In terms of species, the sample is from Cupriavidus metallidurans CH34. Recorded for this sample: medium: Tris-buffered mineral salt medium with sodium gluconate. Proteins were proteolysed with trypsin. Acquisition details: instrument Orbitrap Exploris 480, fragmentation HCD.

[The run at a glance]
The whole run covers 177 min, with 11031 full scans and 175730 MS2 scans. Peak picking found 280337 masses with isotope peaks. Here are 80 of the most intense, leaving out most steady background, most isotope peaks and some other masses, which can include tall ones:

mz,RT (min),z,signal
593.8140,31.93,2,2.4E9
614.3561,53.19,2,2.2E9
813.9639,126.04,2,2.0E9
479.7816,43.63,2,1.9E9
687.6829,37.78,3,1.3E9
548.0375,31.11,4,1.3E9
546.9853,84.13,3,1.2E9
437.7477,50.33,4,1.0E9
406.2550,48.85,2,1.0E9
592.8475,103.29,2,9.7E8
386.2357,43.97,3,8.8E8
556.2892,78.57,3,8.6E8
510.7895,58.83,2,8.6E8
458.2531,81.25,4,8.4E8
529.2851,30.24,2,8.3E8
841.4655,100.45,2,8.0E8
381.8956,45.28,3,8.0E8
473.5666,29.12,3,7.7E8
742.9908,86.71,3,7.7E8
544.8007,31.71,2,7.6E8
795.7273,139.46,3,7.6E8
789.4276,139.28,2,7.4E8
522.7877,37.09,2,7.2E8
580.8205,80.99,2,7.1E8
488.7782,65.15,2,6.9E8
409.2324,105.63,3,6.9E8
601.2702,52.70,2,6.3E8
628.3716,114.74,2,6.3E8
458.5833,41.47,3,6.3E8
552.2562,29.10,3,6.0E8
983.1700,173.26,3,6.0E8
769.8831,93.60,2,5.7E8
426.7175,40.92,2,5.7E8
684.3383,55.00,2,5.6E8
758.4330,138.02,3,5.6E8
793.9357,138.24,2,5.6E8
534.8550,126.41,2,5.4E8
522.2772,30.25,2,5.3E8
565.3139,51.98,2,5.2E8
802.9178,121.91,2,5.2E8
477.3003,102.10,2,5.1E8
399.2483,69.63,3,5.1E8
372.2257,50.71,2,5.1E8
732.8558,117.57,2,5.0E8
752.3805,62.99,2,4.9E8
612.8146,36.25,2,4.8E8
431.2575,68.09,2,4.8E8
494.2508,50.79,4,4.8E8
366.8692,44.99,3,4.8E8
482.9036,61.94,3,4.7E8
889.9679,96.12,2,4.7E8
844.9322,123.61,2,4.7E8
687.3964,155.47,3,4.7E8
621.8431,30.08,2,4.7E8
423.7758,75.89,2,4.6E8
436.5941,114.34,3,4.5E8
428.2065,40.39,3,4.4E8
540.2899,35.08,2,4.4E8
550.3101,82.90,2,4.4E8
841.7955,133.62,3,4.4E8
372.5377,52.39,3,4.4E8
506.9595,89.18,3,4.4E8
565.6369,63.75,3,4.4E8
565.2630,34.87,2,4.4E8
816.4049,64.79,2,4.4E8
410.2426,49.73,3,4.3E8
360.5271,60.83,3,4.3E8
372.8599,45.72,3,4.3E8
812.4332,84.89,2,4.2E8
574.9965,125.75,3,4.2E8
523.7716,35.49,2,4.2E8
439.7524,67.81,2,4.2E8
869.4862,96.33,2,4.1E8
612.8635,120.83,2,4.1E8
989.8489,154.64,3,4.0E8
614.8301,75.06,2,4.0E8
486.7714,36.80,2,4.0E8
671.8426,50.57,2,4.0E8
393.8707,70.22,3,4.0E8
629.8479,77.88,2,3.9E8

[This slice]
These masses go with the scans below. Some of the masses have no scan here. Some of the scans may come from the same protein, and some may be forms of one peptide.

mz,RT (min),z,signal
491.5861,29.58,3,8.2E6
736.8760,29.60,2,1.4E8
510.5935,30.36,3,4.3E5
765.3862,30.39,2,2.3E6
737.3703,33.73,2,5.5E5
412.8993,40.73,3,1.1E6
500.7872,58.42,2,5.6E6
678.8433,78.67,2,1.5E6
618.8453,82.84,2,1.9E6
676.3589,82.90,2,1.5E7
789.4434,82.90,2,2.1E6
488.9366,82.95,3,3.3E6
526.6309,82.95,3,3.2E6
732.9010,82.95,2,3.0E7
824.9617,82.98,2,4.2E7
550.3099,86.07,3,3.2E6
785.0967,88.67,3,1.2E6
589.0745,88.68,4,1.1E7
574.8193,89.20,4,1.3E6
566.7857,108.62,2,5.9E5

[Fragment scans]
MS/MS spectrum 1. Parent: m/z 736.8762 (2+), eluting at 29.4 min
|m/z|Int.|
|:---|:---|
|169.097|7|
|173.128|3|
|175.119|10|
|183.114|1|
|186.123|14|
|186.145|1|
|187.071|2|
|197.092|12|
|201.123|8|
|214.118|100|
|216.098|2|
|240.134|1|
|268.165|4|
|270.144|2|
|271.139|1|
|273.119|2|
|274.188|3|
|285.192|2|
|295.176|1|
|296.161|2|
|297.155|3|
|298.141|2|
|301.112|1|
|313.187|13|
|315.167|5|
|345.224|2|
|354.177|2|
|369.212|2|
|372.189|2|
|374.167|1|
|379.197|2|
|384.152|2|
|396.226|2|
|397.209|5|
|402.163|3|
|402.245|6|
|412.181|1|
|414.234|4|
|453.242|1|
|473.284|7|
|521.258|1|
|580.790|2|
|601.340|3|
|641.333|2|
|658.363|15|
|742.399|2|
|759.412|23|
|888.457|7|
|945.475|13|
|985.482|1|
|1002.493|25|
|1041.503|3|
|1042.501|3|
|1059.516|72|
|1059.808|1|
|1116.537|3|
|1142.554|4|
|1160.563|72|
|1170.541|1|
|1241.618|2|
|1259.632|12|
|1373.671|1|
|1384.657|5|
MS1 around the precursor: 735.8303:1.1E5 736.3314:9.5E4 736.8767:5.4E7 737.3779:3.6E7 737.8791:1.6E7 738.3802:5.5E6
Assignments:
173.128 VT-CO internal
175.119 y1
183.114 VT-H2O internal
186.123 a2
187.071 GE internal
197.092 b2-NH3
201.123 VT internal
214.118 b2
216.098 TGG internal
273.119 TGGG internal
274.188 y2
285.192 a3
295.176 b3-H2O
296.161 b3-NH3
297.155 NVT-H2O internal
301.112 GGGE internal
313.187 b3
315.167 NVT internal
345.224 y3
372.189 NVTG internal
396.226 b4-H2O
397.209 b4-NH3
402.245 y4
414.234 b4
453.242 b5-H2O
473.284 y5
521.258 y12-H2O(2+)
580.790 y13(2+)
601.340 y6
641.333 y7-NH3
658.363 y7
759.412 y8
888.457 y9
945.475 y10
1002.493 y11
1041.503 y12-H2O
1042.501 y12-H2O isotope
1059.516 y12
1142.554 y13-H2O
1160.563 y13
1241.618 y14-H2O
1259.632 y14
1373.671 y15
Peptide call: VNVTGGGETGQAGAVR (0.99)
From: Small ribosomal subunit protein uS9 (rpsI, Q1LRC9)

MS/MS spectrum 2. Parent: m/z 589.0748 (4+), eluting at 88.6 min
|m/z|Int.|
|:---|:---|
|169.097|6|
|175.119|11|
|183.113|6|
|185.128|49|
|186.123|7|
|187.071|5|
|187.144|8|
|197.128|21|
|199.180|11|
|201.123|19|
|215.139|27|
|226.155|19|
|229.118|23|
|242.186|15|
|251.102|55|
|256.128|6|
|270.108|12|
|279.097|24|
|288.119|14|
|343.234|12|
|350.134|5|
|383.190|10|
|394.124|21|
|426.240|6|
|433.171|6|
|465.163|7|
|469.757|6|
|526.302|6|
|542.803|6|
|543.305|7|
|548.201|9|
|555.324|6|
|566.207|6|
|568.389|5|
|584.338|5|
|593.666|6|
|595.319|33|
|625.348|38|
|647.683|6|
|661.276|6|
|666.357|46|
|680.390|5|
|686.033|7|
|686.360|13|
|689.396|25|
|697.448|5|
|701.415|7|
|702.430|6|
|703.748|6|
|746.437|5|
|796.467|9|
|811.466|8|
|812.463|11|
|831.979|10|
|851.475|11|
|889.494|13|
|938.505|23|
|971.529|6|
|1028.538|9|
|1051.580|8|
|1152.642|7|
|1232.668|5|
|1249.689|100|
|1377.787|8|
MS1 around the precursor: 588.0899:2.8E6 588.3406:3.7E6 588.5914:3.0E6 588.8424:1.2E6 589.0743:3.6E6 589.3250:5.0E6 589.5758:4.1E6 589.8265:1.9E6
Assignments:
175.119 y1
183.113 LS-H2O internal
185.128 b2
187.071 DA internal
187.144 TL-CO internal
197.128 TL-H2O internal
201.123 LS internal
215.139 TL internal
226.155 KP internal
229.118 ID internal
242.186 LK internal
251.102 DY-CO internal
270.108 DAT-H2O internal
279.097 DY internal
288.119 DAT internal
343.234 TLK internal
350.134 YDA internal
394.124 DYD internal
426.240 y7(2+)
465.163 DYDA internal
469.757 y8(2+)
526.302 y9(2+)
584.338 PTLSK(cam) internal
595.319 y5
625.348 y11(2+)
647.683 y17(3+)
666.357 y6
680.390 y12-H2O(2+)
686.033 y18(3+)
689.396 y12(2+)
796.467 y14(2+)
831.979 y15(2+)
851.475 y7
889.494 y16(2+)
938.505 y8
1028.538 y18(2+)
1051.580 y9
1152.642 y10
1232.668 y11-NH3
1249.689 y11
1377.787 y12
Peptide call: ALIDYDATLKPTLSK(cam)AGYVTR (0.90)
From: Small ribosomal subunit protein uS9 (rpsI, Q1LRC9)

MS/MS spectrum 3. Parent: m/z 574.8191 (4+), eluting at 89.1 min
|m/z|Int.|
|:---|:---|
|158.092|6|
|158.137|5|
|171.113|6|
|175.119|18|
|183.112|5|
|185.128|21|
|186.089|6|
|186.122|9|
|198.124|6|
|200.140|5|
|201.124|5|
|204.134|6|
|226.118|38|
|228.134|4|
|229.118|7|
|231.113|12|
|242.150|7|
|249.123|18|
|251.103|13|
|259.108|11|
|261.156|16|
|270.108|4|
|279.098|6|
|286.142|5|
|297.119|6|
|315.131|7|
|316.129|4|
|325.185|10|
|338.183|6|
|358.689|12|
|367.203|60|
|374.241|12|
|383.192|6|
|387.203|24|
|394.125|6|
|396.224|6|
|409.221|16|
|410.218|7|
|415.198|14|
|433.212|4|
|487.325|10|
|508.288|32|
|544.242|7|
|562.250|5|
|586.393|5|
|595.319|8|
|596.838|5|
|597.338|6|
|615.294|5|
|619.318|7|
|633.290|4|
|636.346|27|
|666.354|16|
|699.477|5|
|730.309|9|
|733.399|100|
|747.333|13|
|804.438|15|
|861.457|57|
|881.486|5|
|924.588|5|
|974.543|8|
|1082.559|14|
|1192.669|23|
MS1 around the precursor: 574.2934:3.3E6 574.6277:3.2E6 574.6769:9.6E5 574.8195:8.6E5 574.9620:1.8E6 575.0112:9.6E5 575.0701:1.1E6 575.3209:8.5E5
Compared with scan 2, this peptide measures about 57.02 Da lighter. Shared peaks include that scan's b2, y1, y5 and y6. Moved by the same mass, divided by the ion's charge: scan 2's y8 to 881.486, y11 to 1192.669, y11(2+) to 596.838.
Assignments:
158.092 y1-NH3
175.119 y1
185.128 b2
595.319 y5
596.838 y11(2+)
597.338 y11(2+) isotope
666.354 y6
881.486 y8
1192.669 y11
Peptide call: ALIDYDATLKPTLSKAGYVTR (0.90)
From: Small ribosomal subunit protein uS9 (rpsI, Q1LRC9)
Probably mixed in: EFGVEANIGAPQVAYR, 3+, precursor 574.29. Ions: y2 338.183, y3 409.221, y4 508.288, b5 562.250, b6 633.290, y5 636.346, y6 733.399, b7 747.333, y7 804.438, y8 861.457, y9 974.543

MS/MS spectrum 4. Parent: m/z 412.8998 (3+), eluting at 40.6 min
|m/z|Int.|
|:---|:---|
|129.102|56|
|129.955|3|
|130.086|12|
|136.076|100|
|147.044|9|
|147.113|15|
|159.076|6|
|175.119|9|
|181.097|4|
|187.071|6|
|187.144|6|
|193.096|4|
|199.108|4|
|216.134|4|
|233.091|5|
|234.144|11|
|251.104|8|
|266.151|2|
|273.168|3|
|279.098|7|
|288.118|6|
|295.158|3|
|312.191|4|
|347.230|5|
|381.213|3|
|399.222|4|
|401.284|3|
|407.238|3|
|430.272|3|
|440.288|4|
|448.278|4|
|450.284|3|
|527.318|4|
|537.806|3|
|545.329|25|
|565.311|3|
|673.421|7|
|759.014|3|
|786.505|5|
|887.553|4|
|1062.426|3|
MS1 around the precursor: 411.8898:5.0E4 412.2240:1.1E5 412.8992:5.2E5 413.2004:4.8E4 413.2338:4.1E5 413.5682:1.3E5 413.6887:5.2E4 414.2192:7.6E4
Assignments:
129.102 y1-H2O
130.086 y1-NH3
136.076 Y immonium
147.113 y1
159.076 DA-CO internal
181.097 PT-H2O internal
187.071 DA internal
199.108 PT internal
216.134 y2-H2O
234.144 y2
251.104 a2
273.168 y5(2+)
279.098 b2
288.118 DAT internal
312.191 PTL internal
347.230 y3
399.222 PTLS internal
430.272 y4-H2O
440.288 TLKP internal
448.278 y4
527.318 y5-H2O
545.329 y5
673.421 y6
786.505 y7
887.553 y8
Peptide call: YDATLKPTLSK (0.99)
From: Small ribosomal subunit protein uS9 (rpsI, Q1LRC9)

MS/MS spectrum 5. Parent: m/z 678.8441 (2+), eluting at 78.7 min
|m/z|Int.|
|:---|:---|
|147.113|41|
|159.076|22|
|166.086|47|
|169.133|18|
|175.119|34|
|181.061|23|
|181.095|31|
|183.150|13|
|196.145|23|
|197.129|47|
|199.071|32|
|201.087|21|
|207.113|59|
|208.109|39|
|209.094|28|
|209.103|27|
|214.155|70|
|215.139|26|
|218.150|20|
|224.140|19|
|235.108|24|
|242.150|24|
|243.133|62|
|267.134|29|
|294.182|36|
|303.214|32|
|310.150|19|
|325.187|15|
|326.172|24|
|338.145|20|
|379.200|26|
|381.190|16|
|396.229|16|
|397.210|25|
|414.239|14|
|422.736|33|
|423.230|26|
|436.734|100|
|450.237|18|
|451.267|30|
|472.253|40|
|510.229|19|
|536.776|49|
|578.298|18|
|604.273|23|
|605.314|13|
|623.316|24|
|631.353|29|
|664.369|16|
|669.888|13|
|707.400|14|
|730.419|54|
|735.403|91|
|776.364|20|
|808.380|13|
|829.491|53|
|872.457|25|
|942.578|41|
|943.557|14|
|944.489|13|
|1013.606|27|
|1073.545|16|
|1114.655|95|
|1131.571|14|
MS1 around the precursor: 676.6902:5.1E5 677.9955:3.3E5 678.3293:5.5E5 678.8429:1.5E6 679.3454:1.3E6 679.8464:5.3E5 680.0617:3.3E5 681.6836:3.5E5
Assignments:
166.086 y1
208.109 b2-H2O
209.094 b2-NH3
267.134 y2
310.150 TAH internal
338.145 HAE internal
381.190 TAHA internal
436.734 b8-H2O(2+)
450.237 b4-H2O
472.253 b9-H2O(2+)
536.776 b10-H2O(2+)
604.273 y5
664.369 b6-H2O
735.403 b7-H2O
776.364 y7
872.457 b8-H2O
944.489 b9-NH3
1131.571 y10
Peptide call: QPLELTAHAETF (0.85)
From: Small ribosomal subunit protein uS9 (rpsI, Q1LRC9)

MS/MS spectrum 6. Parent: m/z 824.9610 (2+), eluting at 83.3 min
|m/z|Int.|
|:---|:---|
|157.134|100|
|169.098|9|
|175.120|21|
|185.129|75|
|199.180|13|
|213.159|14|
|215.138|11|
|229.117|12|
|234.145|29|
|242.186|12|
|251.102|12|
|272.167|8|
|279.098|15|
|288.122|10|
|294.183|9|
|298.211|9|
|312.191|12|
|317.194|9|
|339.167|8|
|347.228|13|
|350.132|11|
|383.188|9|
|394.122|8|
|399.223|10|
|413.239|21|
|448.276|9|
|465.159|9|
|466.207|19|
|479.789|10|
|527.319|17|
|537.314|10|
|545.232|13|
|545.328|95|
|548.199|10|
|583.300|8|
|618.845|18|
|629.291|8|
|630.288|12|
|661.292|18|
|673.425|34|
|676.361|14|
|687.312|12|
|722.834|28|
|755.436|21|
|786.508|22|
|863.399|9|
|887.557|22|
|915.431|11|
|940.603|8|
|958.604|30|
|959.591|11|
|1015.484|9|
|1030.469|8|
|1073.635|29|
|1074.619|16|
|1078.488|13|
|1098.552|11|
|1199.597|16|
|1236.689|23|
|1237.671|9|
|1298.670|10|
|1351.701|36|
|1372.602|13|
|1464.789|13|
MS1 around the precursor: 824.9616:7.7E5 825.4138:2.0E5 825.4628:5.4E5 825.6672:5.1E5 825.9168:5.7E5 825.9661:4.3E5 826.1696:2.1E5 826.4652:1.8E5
Against scan 4, this peptide measures about 412.23 Da heavier. Shared peaks include that scan's y2, y3, y4, y5, y6, y7 and y8.
Assignments:
157.134 a2
185.129 b2
215.138 TL internal
229.117 ID internal
234.145 y2
242.186 LK internal
251.102 DY-CO internal
279.098 DY internal
294.183 PTL-H2O internal
298.211 b3
312.191 PTL internal
347.228 y3
350.132 YDA internal
394.122 DYD internal
399.223 PTLS internal
413.239 b4
448.276 y4
465.159 DYDA internal
527.319 y5-H2O
537.314 y10(2+)
545.328 y5
618.845 y11(2+)
673.425 y6
676.361 y12(2+)
786.508 y7
887.557 y8
958.604 y9
1236.689 y11
1351.701 y12
1464.789 y13
Peptide call: ALIDYDATLKPTLSK (0.99)
From: Small ribosomal subunit protein uS9 (rpsI, Q1LRC9)
Probably mixed in: VAHGHDAENVTGANAVVVSTAVTNDNPEVLAAR, 4+, precursor 825.42. Ions: y1 175.120, y3 317.194, y7 755.436, b10 1030.469, y10 1098.552, y11 1199.597, y12 1298.670

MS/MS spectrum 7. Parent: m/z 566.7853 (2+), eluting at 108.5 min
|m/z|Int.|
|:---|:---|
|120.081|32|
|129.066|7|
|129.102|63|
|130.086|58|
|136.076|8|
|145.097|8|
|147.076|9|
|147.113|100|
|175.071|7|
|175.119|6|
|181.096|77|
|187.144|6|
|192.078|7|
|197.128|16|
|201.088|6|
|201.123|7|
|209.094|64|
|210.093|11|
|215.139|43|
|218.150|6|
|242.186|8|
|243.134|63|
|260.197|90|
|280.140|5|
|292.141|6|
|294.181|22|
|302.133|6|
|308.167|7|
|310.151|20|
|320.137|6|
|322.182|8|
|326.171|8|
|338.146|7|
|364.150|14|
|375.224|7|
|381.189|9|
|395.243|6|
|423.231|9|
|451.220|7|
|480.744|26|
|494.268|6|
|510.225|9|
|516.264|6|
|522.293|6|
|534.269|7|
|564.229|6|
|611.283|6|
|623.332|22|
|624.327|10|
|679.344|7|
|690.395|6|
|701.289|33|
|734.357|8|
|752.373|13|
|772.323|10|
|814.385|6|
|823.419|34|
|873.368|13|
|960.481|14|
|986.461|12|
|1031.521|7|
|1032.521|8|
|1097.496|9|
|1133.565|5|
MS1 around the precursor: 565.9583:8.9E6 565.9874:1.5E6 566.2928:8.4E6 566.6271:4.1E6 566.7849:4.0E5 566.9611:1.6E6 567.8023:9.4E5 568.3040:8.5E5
Assignments:
120.081 F immonium
129.102 y1-H2O
130.086 y1-NH3
145.097 a2
147.113 y1
201.088 AE internal
242.186 y2-H2O
260.197 y2
280.140 AHA internal
292.141 b3-H2O
302.133 AET internal
310.151 b3
320.137 HAE-H2O internal
338.146 HAE internal
364.150 TFD internal
375.224 y3
381.189 b4
480.744 y8(2+)
510.225 b5
516.264 y9(2+)
522.293 y4
611.283 b6
623.332 y5
752.373 y6
823.419 y7
873.368 b8
960.481 y8
986.461 b9
1031.521 y9
1032.521 y9 isotope
Peptide call: TAHAETFDIK (0.99)
From: Small ribosomal subunit protein uS9 (rpsI, Q1LRC9)

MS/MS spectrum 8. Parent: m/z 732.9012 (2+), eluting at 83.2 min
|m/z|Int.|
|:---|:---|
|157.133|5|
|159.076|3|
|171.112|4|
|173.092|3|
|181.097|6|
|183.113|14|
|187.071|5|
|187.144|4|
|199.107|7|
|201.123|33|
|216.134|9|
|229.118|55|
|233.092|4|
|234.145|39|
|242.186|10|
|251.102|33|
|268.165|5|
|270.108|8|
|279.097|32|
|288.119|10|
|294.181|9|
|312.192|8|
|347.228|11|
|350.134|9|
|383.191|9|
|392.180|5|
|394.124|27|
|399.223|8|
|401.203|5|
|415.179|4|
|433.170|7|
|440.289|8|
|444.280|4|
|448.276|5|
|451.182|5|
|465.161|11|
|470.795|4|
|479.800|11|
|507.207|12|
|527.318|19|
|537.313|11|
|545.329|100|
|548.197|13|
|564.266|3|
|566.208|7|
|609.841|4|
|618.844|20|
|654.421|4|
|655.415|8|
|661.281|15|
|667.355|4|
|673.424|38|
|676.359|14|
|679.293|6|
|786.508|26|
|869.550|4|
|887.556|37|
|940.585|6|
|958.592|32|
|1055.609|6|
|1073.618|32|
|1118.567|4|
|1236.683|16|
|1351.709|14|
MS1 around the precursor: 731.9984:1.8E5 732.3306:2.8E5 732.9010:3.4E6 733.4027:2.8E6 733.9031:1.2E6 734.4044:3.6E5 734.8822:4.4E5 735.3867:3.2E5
Compared with scan 6, this peptide measures about 184.12 Da lighter. The peaks in common include scan 6's y7, y8, y9, y10(2+), y11, y11(2+), y12 and y12(2+). Shifted by that mass: that scan's b4 to 229.118 (b2 here).
Assignments:
159.076 DA-CO internal
171.112 PT-CO internal
173.092 AT internal
181.097 PT-H2O internal
187.071 DA internal
199.107 PT internal
201.123 a2
216.134 y2-H2O
229.118 b2
234.145 y2
242.186 LK internal
251.102 DY-CO internal
270.108 DAT-H2O internal
279.097 DY internal
288.119 DAT internal
294.181 PTL-H2O internal
312.192 PTL internal
347.228 y3
350.134 YDA internal
392.180 b3
394.124 DYD internal
399.223 PTLS internal
401.203 DATL internal
440.289 TLKP internal
444.280 y8(2+)
448.276 y4
451.182 YDAT internal
465.161 DYDA internal
470.795 y9-H2O(2+)
479.800 y9(2+)
507.207 b4
527.318 y5-H2O
537.313 y10(2+)
545.329 y5
609.841 y11-H2O(2+)
618.844 y11(2+)
655.415 y6-H2O
661.281 b6-H2O
667.355 y12-H2O(2+)
673.424 y6
676.359 y12(2+)
679.293 b6
786.508 y7
869.550 y8-H2O
887.556 y8
940.585 y9-H2O
958.592 y9
1055.609 y10-H2O
1073.618 y10
1118.567 b10
1236.683 y11
1351.709 y12
Peptide call: IDYDATLKPTLSK (0.99)
From: Small ribosomal subunit protein uS9 (rpsI, Q1LRC9)

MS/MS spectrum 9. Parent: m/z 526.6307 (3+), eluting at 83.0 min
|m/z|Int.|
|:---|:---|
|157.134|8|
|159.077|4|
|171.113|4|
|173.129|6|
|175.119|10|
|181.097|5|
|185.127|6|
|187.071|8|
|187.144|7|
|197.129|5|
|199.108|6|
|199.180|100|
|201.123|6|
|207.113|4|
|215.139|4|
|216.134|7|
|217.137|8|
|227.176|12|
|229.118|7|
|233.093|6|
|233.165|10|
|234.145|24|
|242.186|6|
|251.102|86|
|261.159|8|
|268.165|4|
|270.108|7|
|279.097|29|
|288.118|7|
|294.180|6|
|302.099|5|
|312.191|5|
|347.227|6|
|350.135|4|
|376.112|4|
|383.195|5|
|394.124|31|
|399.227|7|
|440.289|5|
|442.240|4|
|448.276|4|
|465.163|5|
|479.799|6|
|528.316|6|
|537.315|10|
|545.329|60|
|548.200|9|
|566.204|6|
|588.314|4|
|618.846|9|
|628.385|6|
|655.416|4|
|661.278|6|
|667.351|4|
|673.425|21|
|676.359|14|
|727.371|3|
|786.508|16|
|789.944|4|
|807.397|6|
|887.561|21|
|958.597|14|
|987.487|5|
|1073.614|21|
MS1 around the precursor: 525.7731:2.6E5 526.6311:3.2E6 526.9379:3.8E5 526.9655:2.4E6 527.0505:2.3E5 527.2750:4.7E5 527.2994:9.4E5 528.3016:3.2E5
Against scan 6, the neutral mass is about 71.04 Da lighter. Recurring here: scan 6's y5, y6, y7, y8, y9, y10(2+), y11(2+) and y12(2+). Moved by the same mass: scan 6's b3 to 227.176 (b2 here).
Assignments:
159.077 DA-CO internal
171.113 PT-CO internal
173.129 LS-CO internal
181.097 PT-H2O internal
187.071 DA internal
187.144 TL-CO internal
197.129 TL-H2O internal
199.108 PT internal
199.180 a2
201.123 LS internal
215.139 TL internal
216.134 y2-H2O
227.176 b2
229.118 ID internal
234.145 y2
242.186 LK internal
251.102 DY-CO internal
270.108 DAT-H2O internal
279.097 DY internal
288.118 DAT internal
294.180 PTL-H2O internal
312.191 PTL internal
347.227 y3
350.135 YDA internal
394.124 DYD internal
399.227 PTLS internal
440.289 TLKP internal
448.276 y4
465.163 DYDA internal
479.799 y9(2+)
537.315 y10(2+)
545.329 y5
618.846 y11(2+)
655.416 y6-H2O
667.351 y12-H2O(2+)
673.425 y6
676.359 y12(2+)
786.508 y7
887.561 y8
958.597 y9
1073.614 y10
Peptide call: LIDYDATLKPTLSK (0.99)
From: Small ribosomal subunit protein uS9 (rpsI, Q1LRC9)

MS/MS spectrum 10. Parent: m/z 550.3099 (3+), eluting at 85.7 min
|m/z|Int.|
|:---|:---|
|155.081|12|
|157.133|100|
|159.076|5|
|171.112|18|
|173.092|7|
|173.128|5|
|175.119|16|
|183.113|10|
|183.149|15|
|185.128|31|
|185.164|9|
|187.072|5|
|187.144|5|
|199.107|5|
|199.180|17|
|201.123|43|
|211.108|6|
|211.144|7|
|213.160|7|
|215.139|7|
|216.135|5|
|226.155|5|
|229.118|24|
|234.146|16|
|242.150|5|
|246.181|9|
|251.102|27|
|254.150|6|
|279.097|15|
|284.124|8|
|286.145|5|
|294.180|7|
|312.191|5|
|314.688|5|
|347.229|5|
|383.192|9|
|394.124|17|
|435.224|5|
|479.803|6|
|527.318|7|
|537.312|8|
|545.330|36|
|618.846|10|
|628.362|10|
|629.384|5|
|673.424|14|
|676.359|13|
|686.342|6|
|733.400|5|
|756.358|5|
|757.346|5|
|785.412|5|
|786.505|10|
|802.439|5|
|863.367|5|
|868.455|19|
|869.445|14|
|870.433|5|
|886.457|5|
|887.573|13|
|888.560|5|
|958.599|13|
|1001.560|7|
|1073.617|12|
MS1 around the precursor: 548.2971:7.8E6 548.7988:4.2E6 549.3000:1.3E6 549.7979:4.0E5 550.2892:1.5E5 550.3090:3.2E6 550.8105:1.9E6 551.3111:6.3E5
Same neutral mass as scan 6, in a different charge state, but 2 min later. Recurring here: scan 6's y5, y6, y7, y8, y9, y10(2+), y11(2+) and y12(2+).
Assignments:
157.133 a2
185.128 b2
216.135 y2-H2O
234.146 y2
294.180 PTL-H2O internal
312.191 PTL internal
347.229 y3
394.124 DYD internal
479.803 y9(2+)
527.318 y5-H2O
537.312 y10(2+)
545.330 y5
618.846 y11(2+)
673.424 y6
676.359 y12(2+)
786.505 y7
887.573 y8
958.599 y9
1073.617 y10
Peptide call: ALIDYDATLKPTLSK (0.99)
From: Small ribosomal subunit protein uS9 (rpsI, Q1LRC9)

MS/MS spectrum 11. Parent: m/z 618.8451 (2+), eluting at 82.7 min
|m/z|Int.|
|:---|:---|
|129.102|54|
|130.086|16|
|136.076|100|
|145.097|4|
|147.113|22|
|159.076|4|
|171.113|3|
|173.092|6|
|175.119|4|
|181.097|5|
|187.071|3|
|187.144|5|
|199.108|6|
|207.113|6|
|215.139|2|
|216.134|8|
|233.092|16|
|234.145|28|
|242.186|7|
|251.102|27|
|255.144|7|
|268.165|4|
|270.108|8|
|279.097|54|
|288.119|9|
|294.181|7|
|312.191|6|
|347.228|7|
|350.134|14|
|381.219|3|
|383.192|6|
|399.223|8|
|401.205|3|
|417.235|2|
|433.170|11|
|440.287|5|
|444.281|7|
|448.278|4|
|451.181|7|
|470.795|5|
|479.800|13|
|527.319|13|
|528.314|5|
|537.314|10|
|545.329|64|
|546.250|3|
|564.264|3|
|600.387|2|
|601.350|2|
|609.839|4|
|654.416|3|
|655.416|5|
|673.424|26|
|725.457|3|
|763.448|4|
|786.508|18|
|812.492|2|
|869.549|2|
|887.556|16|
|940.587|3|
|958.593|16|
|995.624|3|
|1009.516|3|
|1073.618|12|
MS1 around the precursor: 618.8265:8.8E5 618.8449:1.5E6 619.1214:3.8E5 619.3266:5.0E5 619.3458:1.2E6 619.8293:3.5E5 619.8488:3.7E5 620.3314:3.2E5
The same neutral mass as scan 4, in a different charge state, but 42 min later. Shared peaks include that scan's y1, y2, y3, y4, y5, y6, y7 and y8.
Assignments:
129.102 y1-H2O
130.086 y1-NH3
136.076 Y immonium
145.097 AT-CO internal
147.113 y1
159.076 DA-CO internal
171.113 PT-CO internal
173.092 AT internal
181.097 PT-H2O internal
187.071 DA internal
187.144 TL-CO internal
199.108 PT internal
215.139 TL internal
216.134 y2-H2O
234.145 y2
242.186 LK internal
251.102 a2
270.108 DAT-H2O internal
279.097 b2
288.119 DAT internal
294.181 PTL-H2O internal
312.191 PTL internal
347.228 y3
350.134 b3
399.223 PTLS internal
401.205 DATL internal
433.170 b4-H2O
440.287 TLKP internal
444.281 y8(2+)
448.278 y4
451.181 b4
470.795 y9-H2O(2+)
479.800 y9(2+)
527.319 y5-H2O
537.314 y10(2+)
545.329 y5
546.250 b5-H2O
564.264 b5
609.839 precursor-H2O(2+)
655.416 y6-H2O
673.424 y6
786.508 y7
869.549 y8-H2O
887.556 y8
940.587 y9-H2O
958.593 y9
1073.618 y10
Peptide call: YDATLKPTLSK (0.99)
From: Small ribosomal subunit protein uS9 (rpsI, Q1LRC9)

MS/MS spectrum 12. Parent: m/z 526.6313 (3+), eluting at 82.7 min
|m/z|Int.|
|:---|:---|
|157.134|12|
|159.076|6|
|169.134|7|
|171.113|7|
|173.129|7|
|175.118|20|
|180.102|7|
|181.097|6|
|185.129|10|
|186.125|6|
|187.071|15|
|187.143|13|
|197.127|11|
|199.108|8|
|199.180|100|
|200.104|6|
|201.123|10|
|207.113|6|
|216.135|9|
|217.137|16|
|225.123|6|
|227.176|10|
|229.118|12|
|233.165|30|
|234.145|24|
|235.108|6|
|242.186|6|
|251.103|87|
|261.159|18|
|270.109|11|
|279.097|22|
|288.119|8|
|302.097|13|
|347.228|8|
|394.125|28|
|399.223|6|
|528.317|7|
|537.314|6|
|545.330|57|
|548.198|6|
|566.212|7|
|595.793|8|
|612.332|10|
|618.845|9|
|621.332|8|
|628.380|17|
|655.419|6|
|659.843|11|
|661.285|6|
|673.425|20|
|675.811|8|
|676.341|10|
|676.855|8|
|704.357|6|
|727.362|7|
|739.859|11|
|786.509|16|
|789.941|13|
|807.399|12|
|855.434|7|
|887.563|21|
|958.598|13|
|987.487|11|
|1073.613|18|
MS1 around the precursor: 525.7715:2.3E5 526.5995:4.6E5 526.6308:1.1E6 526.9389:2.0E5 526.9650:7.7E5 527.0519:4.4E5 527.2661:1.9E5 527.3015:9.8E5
Same precursor as scan 9 and at about the same time. Recurring here: scan 9's y5, y6, y7, y8, y9, y10, y10(2+) and y11(2+).
Assignments:
199.180 a2
216.135 y2-H2O
227.176 b2
234.145 y2
270.109 DAT-H2O internal
288.119 DAT internal
347.228 y3
394.125 DYD internal
399.223 PTLS internal
537.314 y10(2+)
545.330 y5
618.845 y11(2+)
655.419 y6-H2O
673.425 y6
786.509 y7
887.563 y8
958.598 y9
1073.613 y10
Peptide call: LIDYDATLKPTLSK (0.99)
From: Small ribosomal subunit protein uS9 (rpsI, Q1LRC9)

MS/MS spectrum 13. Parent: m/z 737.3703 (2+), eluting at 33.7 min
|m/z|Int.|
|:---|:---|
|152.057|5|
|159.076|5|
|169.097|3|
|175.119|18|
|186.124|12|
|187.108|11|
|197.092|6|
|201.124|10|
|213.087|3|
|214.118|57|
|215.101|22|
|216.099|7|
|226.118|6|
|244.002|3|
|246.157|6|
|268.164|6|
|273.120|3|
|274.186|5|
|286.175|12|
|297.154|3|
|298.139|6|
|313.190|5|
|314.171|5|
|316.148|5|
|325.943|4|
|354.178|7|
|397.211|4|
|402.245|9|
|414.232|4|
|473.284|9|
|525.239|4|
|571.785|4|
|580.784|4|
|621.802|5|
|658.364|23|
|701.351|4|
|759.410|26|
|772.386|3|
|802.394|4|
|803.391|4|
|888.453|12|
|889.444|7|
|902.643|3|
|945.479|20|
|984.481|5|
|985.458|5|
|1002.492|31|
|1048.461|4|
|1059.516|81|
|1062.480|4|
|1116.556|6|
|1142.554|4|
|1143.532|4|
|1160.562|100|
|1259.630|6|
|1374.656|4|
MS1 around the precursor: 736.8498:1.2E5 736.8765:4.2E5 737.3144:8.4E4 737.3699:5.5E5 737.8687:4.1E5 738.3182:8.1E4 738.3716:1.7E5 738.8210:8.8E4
Relative to scan 1, this peptide measures about 0.99 Da heavier. Recurring here: that scan's y8, y9, y10, y11, y12, y13, y13(2+) and y14. Moved by the same mass: scan 1's b2 to 215.101, b3 to 314.171, y15 to 1374.656.
Assignments:
159.076 TG internal
175.119 y1
187.108 a2
197.092 b2-H2O
201.124 VT internal
215.101 b2
216.099 TGG internal
273.120 TGGG internal
274.186 y2
286.175 a3
298.139 N(deam)VT-H2O internal
314.171 b3
316.148 N(deam)VT internal
397.211 b4-H2O
402.245 y4
473.284 y5
571.785 y13-H2O(2+)
580.784 y13(2+)
621.802 y14-NH3(2+)
658.364 y7
759.410 y8
888.453 y9
945.479 y10
984.481 y11-H2O
985.458 y11-NH3
1002.492 y11
1059.516 y12
1142.554 y13-H2O
1143.532 y13-NH3
1160.562 y13
1259.630 y14
1374.656 y15
Peptide call: VN(deam)VTGGGETGQAGAVR (0.85) / VNVTGGGETGQAGAVR picked at isotope +1 (0.10)
The extra dalton could be deamidation or an isotope peak.
From: Small ribosomal subunit protein uS9 (rpsI, Q1LRC9)

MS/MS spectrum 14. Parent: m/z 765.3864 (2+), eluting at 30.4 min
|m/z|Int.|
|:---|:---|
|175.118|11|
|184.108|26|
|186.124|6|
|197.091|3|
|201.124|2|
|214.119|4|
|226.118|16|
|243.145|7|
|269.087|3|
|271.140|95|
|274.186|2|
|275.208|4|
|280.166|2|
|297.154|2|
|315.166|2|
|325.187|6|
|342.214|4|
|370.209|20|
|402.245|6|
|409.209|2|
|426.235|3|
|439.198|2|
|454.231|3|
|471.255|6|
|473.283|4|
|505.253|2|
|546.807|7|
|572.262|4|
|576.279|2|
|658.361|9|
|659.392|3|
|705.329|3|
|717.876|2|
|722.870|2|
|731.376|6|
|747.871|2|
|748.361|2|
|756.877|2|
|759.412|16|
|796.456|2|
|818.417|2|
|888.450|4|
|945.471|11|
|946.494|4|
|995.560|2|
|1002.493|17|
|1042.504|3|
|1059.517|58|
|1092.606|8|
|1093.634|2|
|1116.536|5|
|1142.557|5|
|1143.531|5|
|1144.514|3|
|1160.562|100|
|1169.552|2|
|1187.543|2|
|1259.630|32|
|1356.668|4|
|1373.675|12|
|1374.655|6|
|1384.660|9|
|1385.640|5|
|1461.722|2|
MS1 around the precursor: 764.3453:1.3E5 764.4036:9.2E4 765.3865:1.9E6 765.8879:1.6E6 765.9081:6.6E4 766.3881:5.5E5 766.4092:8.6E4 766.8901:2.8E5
Compared with scan 1, the neutral mass is about 57.02 Da heavier. The peaks in common include scan 1's y8, y9, y10, y11, y12, y13, y14 and y15. Moved by the same mass: scan 1's b2 to 271.140, b3 to 370.209, b4 to 471.255.
Assignments:
175.118 y1
186.124 NV-CO internal
201.124 VT internal
214.119 NV internal
243.145 a2
271.140 b2
274.186 y2
297.154 NVT-H2O internal
315.166 NVT internal
342.214 a3
370.209 b3
402.245 y4
454.231 b4-NH3
471.255 b4
473.283 y5
658.361 y7
756.877 precursor-NH3(2+)
759.412 y8
888.450 y9
945.471 y10
1002.493 y11
1059.517 y12
1142.557 y13-H2O
1143.531 y13-NH3
1160.562 y13
1259.630 y14
1373.675 y15
Peptide call: (cam)-VNVTGGGETGQAGAVR (0.85)
From: Small ribosomal subunit protein uS9 (rpsI, Q1LRC9)

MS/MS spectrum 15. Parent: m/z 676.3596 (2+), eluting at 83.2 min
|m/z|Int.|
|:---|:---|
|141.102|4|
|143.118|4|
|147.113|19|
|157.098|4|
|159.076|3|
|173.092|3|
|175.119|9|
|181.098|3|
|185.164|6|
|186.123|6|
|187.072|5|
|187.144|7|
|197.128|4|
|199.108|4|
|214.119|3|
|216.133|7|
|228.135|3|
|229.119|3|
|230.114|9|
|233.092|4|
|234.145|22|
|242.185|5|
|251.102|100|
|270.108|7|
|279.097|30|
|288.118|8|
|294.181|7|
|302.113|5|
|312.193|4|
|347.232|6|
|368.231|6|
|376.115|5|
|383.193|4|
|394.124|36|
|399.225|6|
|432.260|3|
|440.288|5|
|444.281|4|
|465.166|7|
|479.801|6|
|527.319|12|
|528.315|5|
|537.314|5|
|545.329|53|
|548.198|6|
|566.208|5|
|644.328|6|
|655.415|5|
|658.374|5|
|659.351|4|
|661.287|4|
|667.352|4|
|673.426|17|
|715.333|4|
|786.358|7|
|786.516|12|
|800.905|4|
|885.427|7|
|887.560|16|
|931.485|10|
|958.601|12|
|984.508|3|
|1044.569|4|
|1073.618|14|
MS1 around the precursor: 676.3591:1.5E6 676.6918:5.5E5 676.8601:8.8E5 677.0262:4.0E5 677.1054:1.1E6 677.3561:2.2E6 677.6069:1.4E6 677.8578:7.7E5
Relative to scan 8, the neutral mass is about 113.08 Da lighter. The peaks in common include scan 8's y6, y7, y8, y8(2+), y9, y9(2+), y10 and y10(2+). Shifted by that mass: that scan's b3 to 279.097 (b2 here), b4 to 394.124 (b3 here), b6 to 566.208 (b5 here).
Assignments:
147.113 y1
159.076 DA-CO internal
173.092 AT internal
181.098 PT-H2O internal
187.072 DA internal
199.108 PT internal
216.133 y2-H2O
234.145 y2
242.185 LK internal
251.102 a2
270.108 DAT-H2O internal
279.097 b2
288.118 DAT internal
294.181 PTL-H2O internal
312.193 PTL internal
347.232 y3
376.115 b3-H2O
394.124 b3
399.225 PTLS internal
440.288 TLKP internal
444.281 y8(2+)
465.166 b4
479.801 y9(2+)
527.319 y5-H2O
528.315 y10-H2O(2+)
537.314 y10(2+)
545.329 y5
548.198 b5-H2O
566.208 b5
655.415 y6-H2O
661.287 b6-H2O
667.352 precursor-H2O(2+)
673.426 y6
786.516 y7
887.560 y8
958.601 y9
1073.618 y10
Peptide call: DYDATLKPTLSK (0.99)
From: Small ribosomal subunit protein uS9 (rpsI, Q1LRC9)

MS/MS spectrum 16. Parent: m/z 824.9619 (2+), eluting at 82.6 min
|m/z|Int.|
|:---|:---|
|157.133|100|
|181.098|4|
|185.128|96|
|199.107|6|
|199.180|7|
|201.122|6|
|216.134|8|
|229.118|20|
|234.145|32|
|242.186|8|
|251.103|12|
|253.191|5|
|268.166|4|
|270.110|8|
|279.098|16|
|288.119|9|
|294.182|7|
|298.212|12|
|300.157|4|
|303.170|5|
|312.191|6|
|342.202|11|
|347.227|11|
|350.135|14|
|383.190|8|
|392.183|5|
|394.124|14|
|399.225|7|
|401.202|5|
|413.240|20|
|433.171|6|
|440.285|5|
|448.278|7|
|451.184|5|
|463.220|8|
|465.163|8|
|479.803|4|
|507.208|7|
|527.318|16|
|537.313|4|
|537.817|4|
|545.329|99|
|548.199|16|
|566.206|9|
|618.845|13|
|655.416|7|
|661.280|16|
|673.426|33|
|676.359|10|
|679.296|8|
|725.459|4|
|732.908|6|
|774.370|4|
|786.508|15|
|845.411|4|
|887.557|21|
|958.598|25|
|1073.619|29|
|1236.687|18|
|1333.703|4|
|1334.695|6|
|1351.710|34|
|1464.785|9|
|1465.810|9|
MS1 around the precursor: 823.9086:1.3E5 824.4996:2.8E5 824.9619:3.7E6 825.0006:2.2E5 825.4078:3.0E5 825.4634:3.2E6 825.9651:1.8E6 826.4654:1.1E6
The same neutral mass as scan 10, at another charge, but 3 min earlier. Shared peaks include that scan's y7, y8, y9, y9(2+), y10, y10(2+), y11(2+) and y12(2+).
Assignments:
157.133 a2
181.098 PT-H2O internal
185.128 b2
199.107 PT internal
201.122 LS internal
216.134 y2-H2O
229.118 ID internal
234.145 y2
242.186 LK internal
251.103 DY-CO internal
270.110 DAT-H2O internal
279.098 DY internal
288.119 DAT internal
294.182 PTL-H2O internal
298.212 b3
312.191 PTL internal
342.202 LID internal
347.227 y3
350.135 YDA internal
392.183 IDY internal
394.124 DYD internal
399.225 PTLS internal
401.202 DATL internal
413.240 b4
440.285 TLKP internal
448.278 y4
451.184 YDAT internal
465.163 DYDA internal
479.803 y9(2+)
507.208 IDYD internal
527.318 y5-H2O
537.313 y10(2+)
537.817 y10(2+) isotope
545.329 y5
618.845 y11(2+)
655.416 y6-H2O
673.426 y6
676.359 y12(2+)
732.908 y13(2+)
786.508 y7
845.411 b8-H2O
887.557 y8
958.598 y9
1073.619 y10
1236.687 y11
1333.703 y12-H2O
1334.695 y12-NH3
1351.710 y12
1464.785 y13
Peptide call: ALIDYDATLKPTLSK (0.99)
From: Small ribosomal subunit protein uS9 (rpsI, Q1LRC9)

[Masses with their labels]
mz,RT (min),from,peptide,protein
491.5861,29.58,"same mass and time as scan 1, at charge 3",VNVTGGGETGQAGAVR,rpsI
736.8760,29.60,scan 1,VNVTGGGETGQAGAVR,rpsI
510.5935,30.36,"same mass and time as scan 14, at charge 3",(cam)-VNVTGGGETGQAGAVR,rpsI
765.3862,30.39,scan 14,(cam)-VNVTGGGETGQAGAVR,rpsI
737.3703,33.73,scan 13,VN(deam)VTGGGETGQAGAVR,rpsI
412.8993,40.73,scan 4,YDATLKPTLSK,rpsI
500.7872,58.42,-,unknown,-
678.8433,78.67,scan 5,QPLELTAHAETF,rpsI
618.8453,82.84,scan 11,YDATLKPTLSK,rpsI
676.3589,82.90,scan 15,DYDATLKPTLSK,rpsI
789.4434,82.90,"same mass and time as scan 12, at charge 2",LIDYDATLKPTLSK,rpsI
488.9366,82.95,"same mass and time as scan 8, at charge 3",IDYDATLKPTLSK,rpsI
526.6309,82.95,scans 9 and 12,LIDYDATLKPTLSK,rpsI
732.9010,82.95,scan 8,IDYDATLKPTLSK,rpsI
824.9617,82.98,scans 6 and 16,ALIDYDATLKPTLSK,rpsI
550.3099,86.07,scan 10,ALIDYDATLKPTLSK,rpsI
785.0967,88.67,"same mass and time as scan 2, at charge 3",ALIDYDATLKPTLSK(cam)AGYVTR,rpsI
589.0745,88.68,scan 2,ALIDYDATLKPTLSK(cam)AGYVTR,rpsI
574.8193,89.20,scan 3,ALIDYDATLKPTLSKAGYVTR,rpsI
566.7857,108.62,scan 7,TAHAETFDIK,rpsI

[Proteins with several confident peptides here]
- Scans 1, 2, 3, 4, 5, 6, 7, 8, 9, 10, 11, 12, 13, 14, 15 and 16: 9 peptides of Small ribosomal subunit protein uS9 (rpsI, Q1LRC9). These scans cover residues 50-80 and 86-106 of its 130 residues.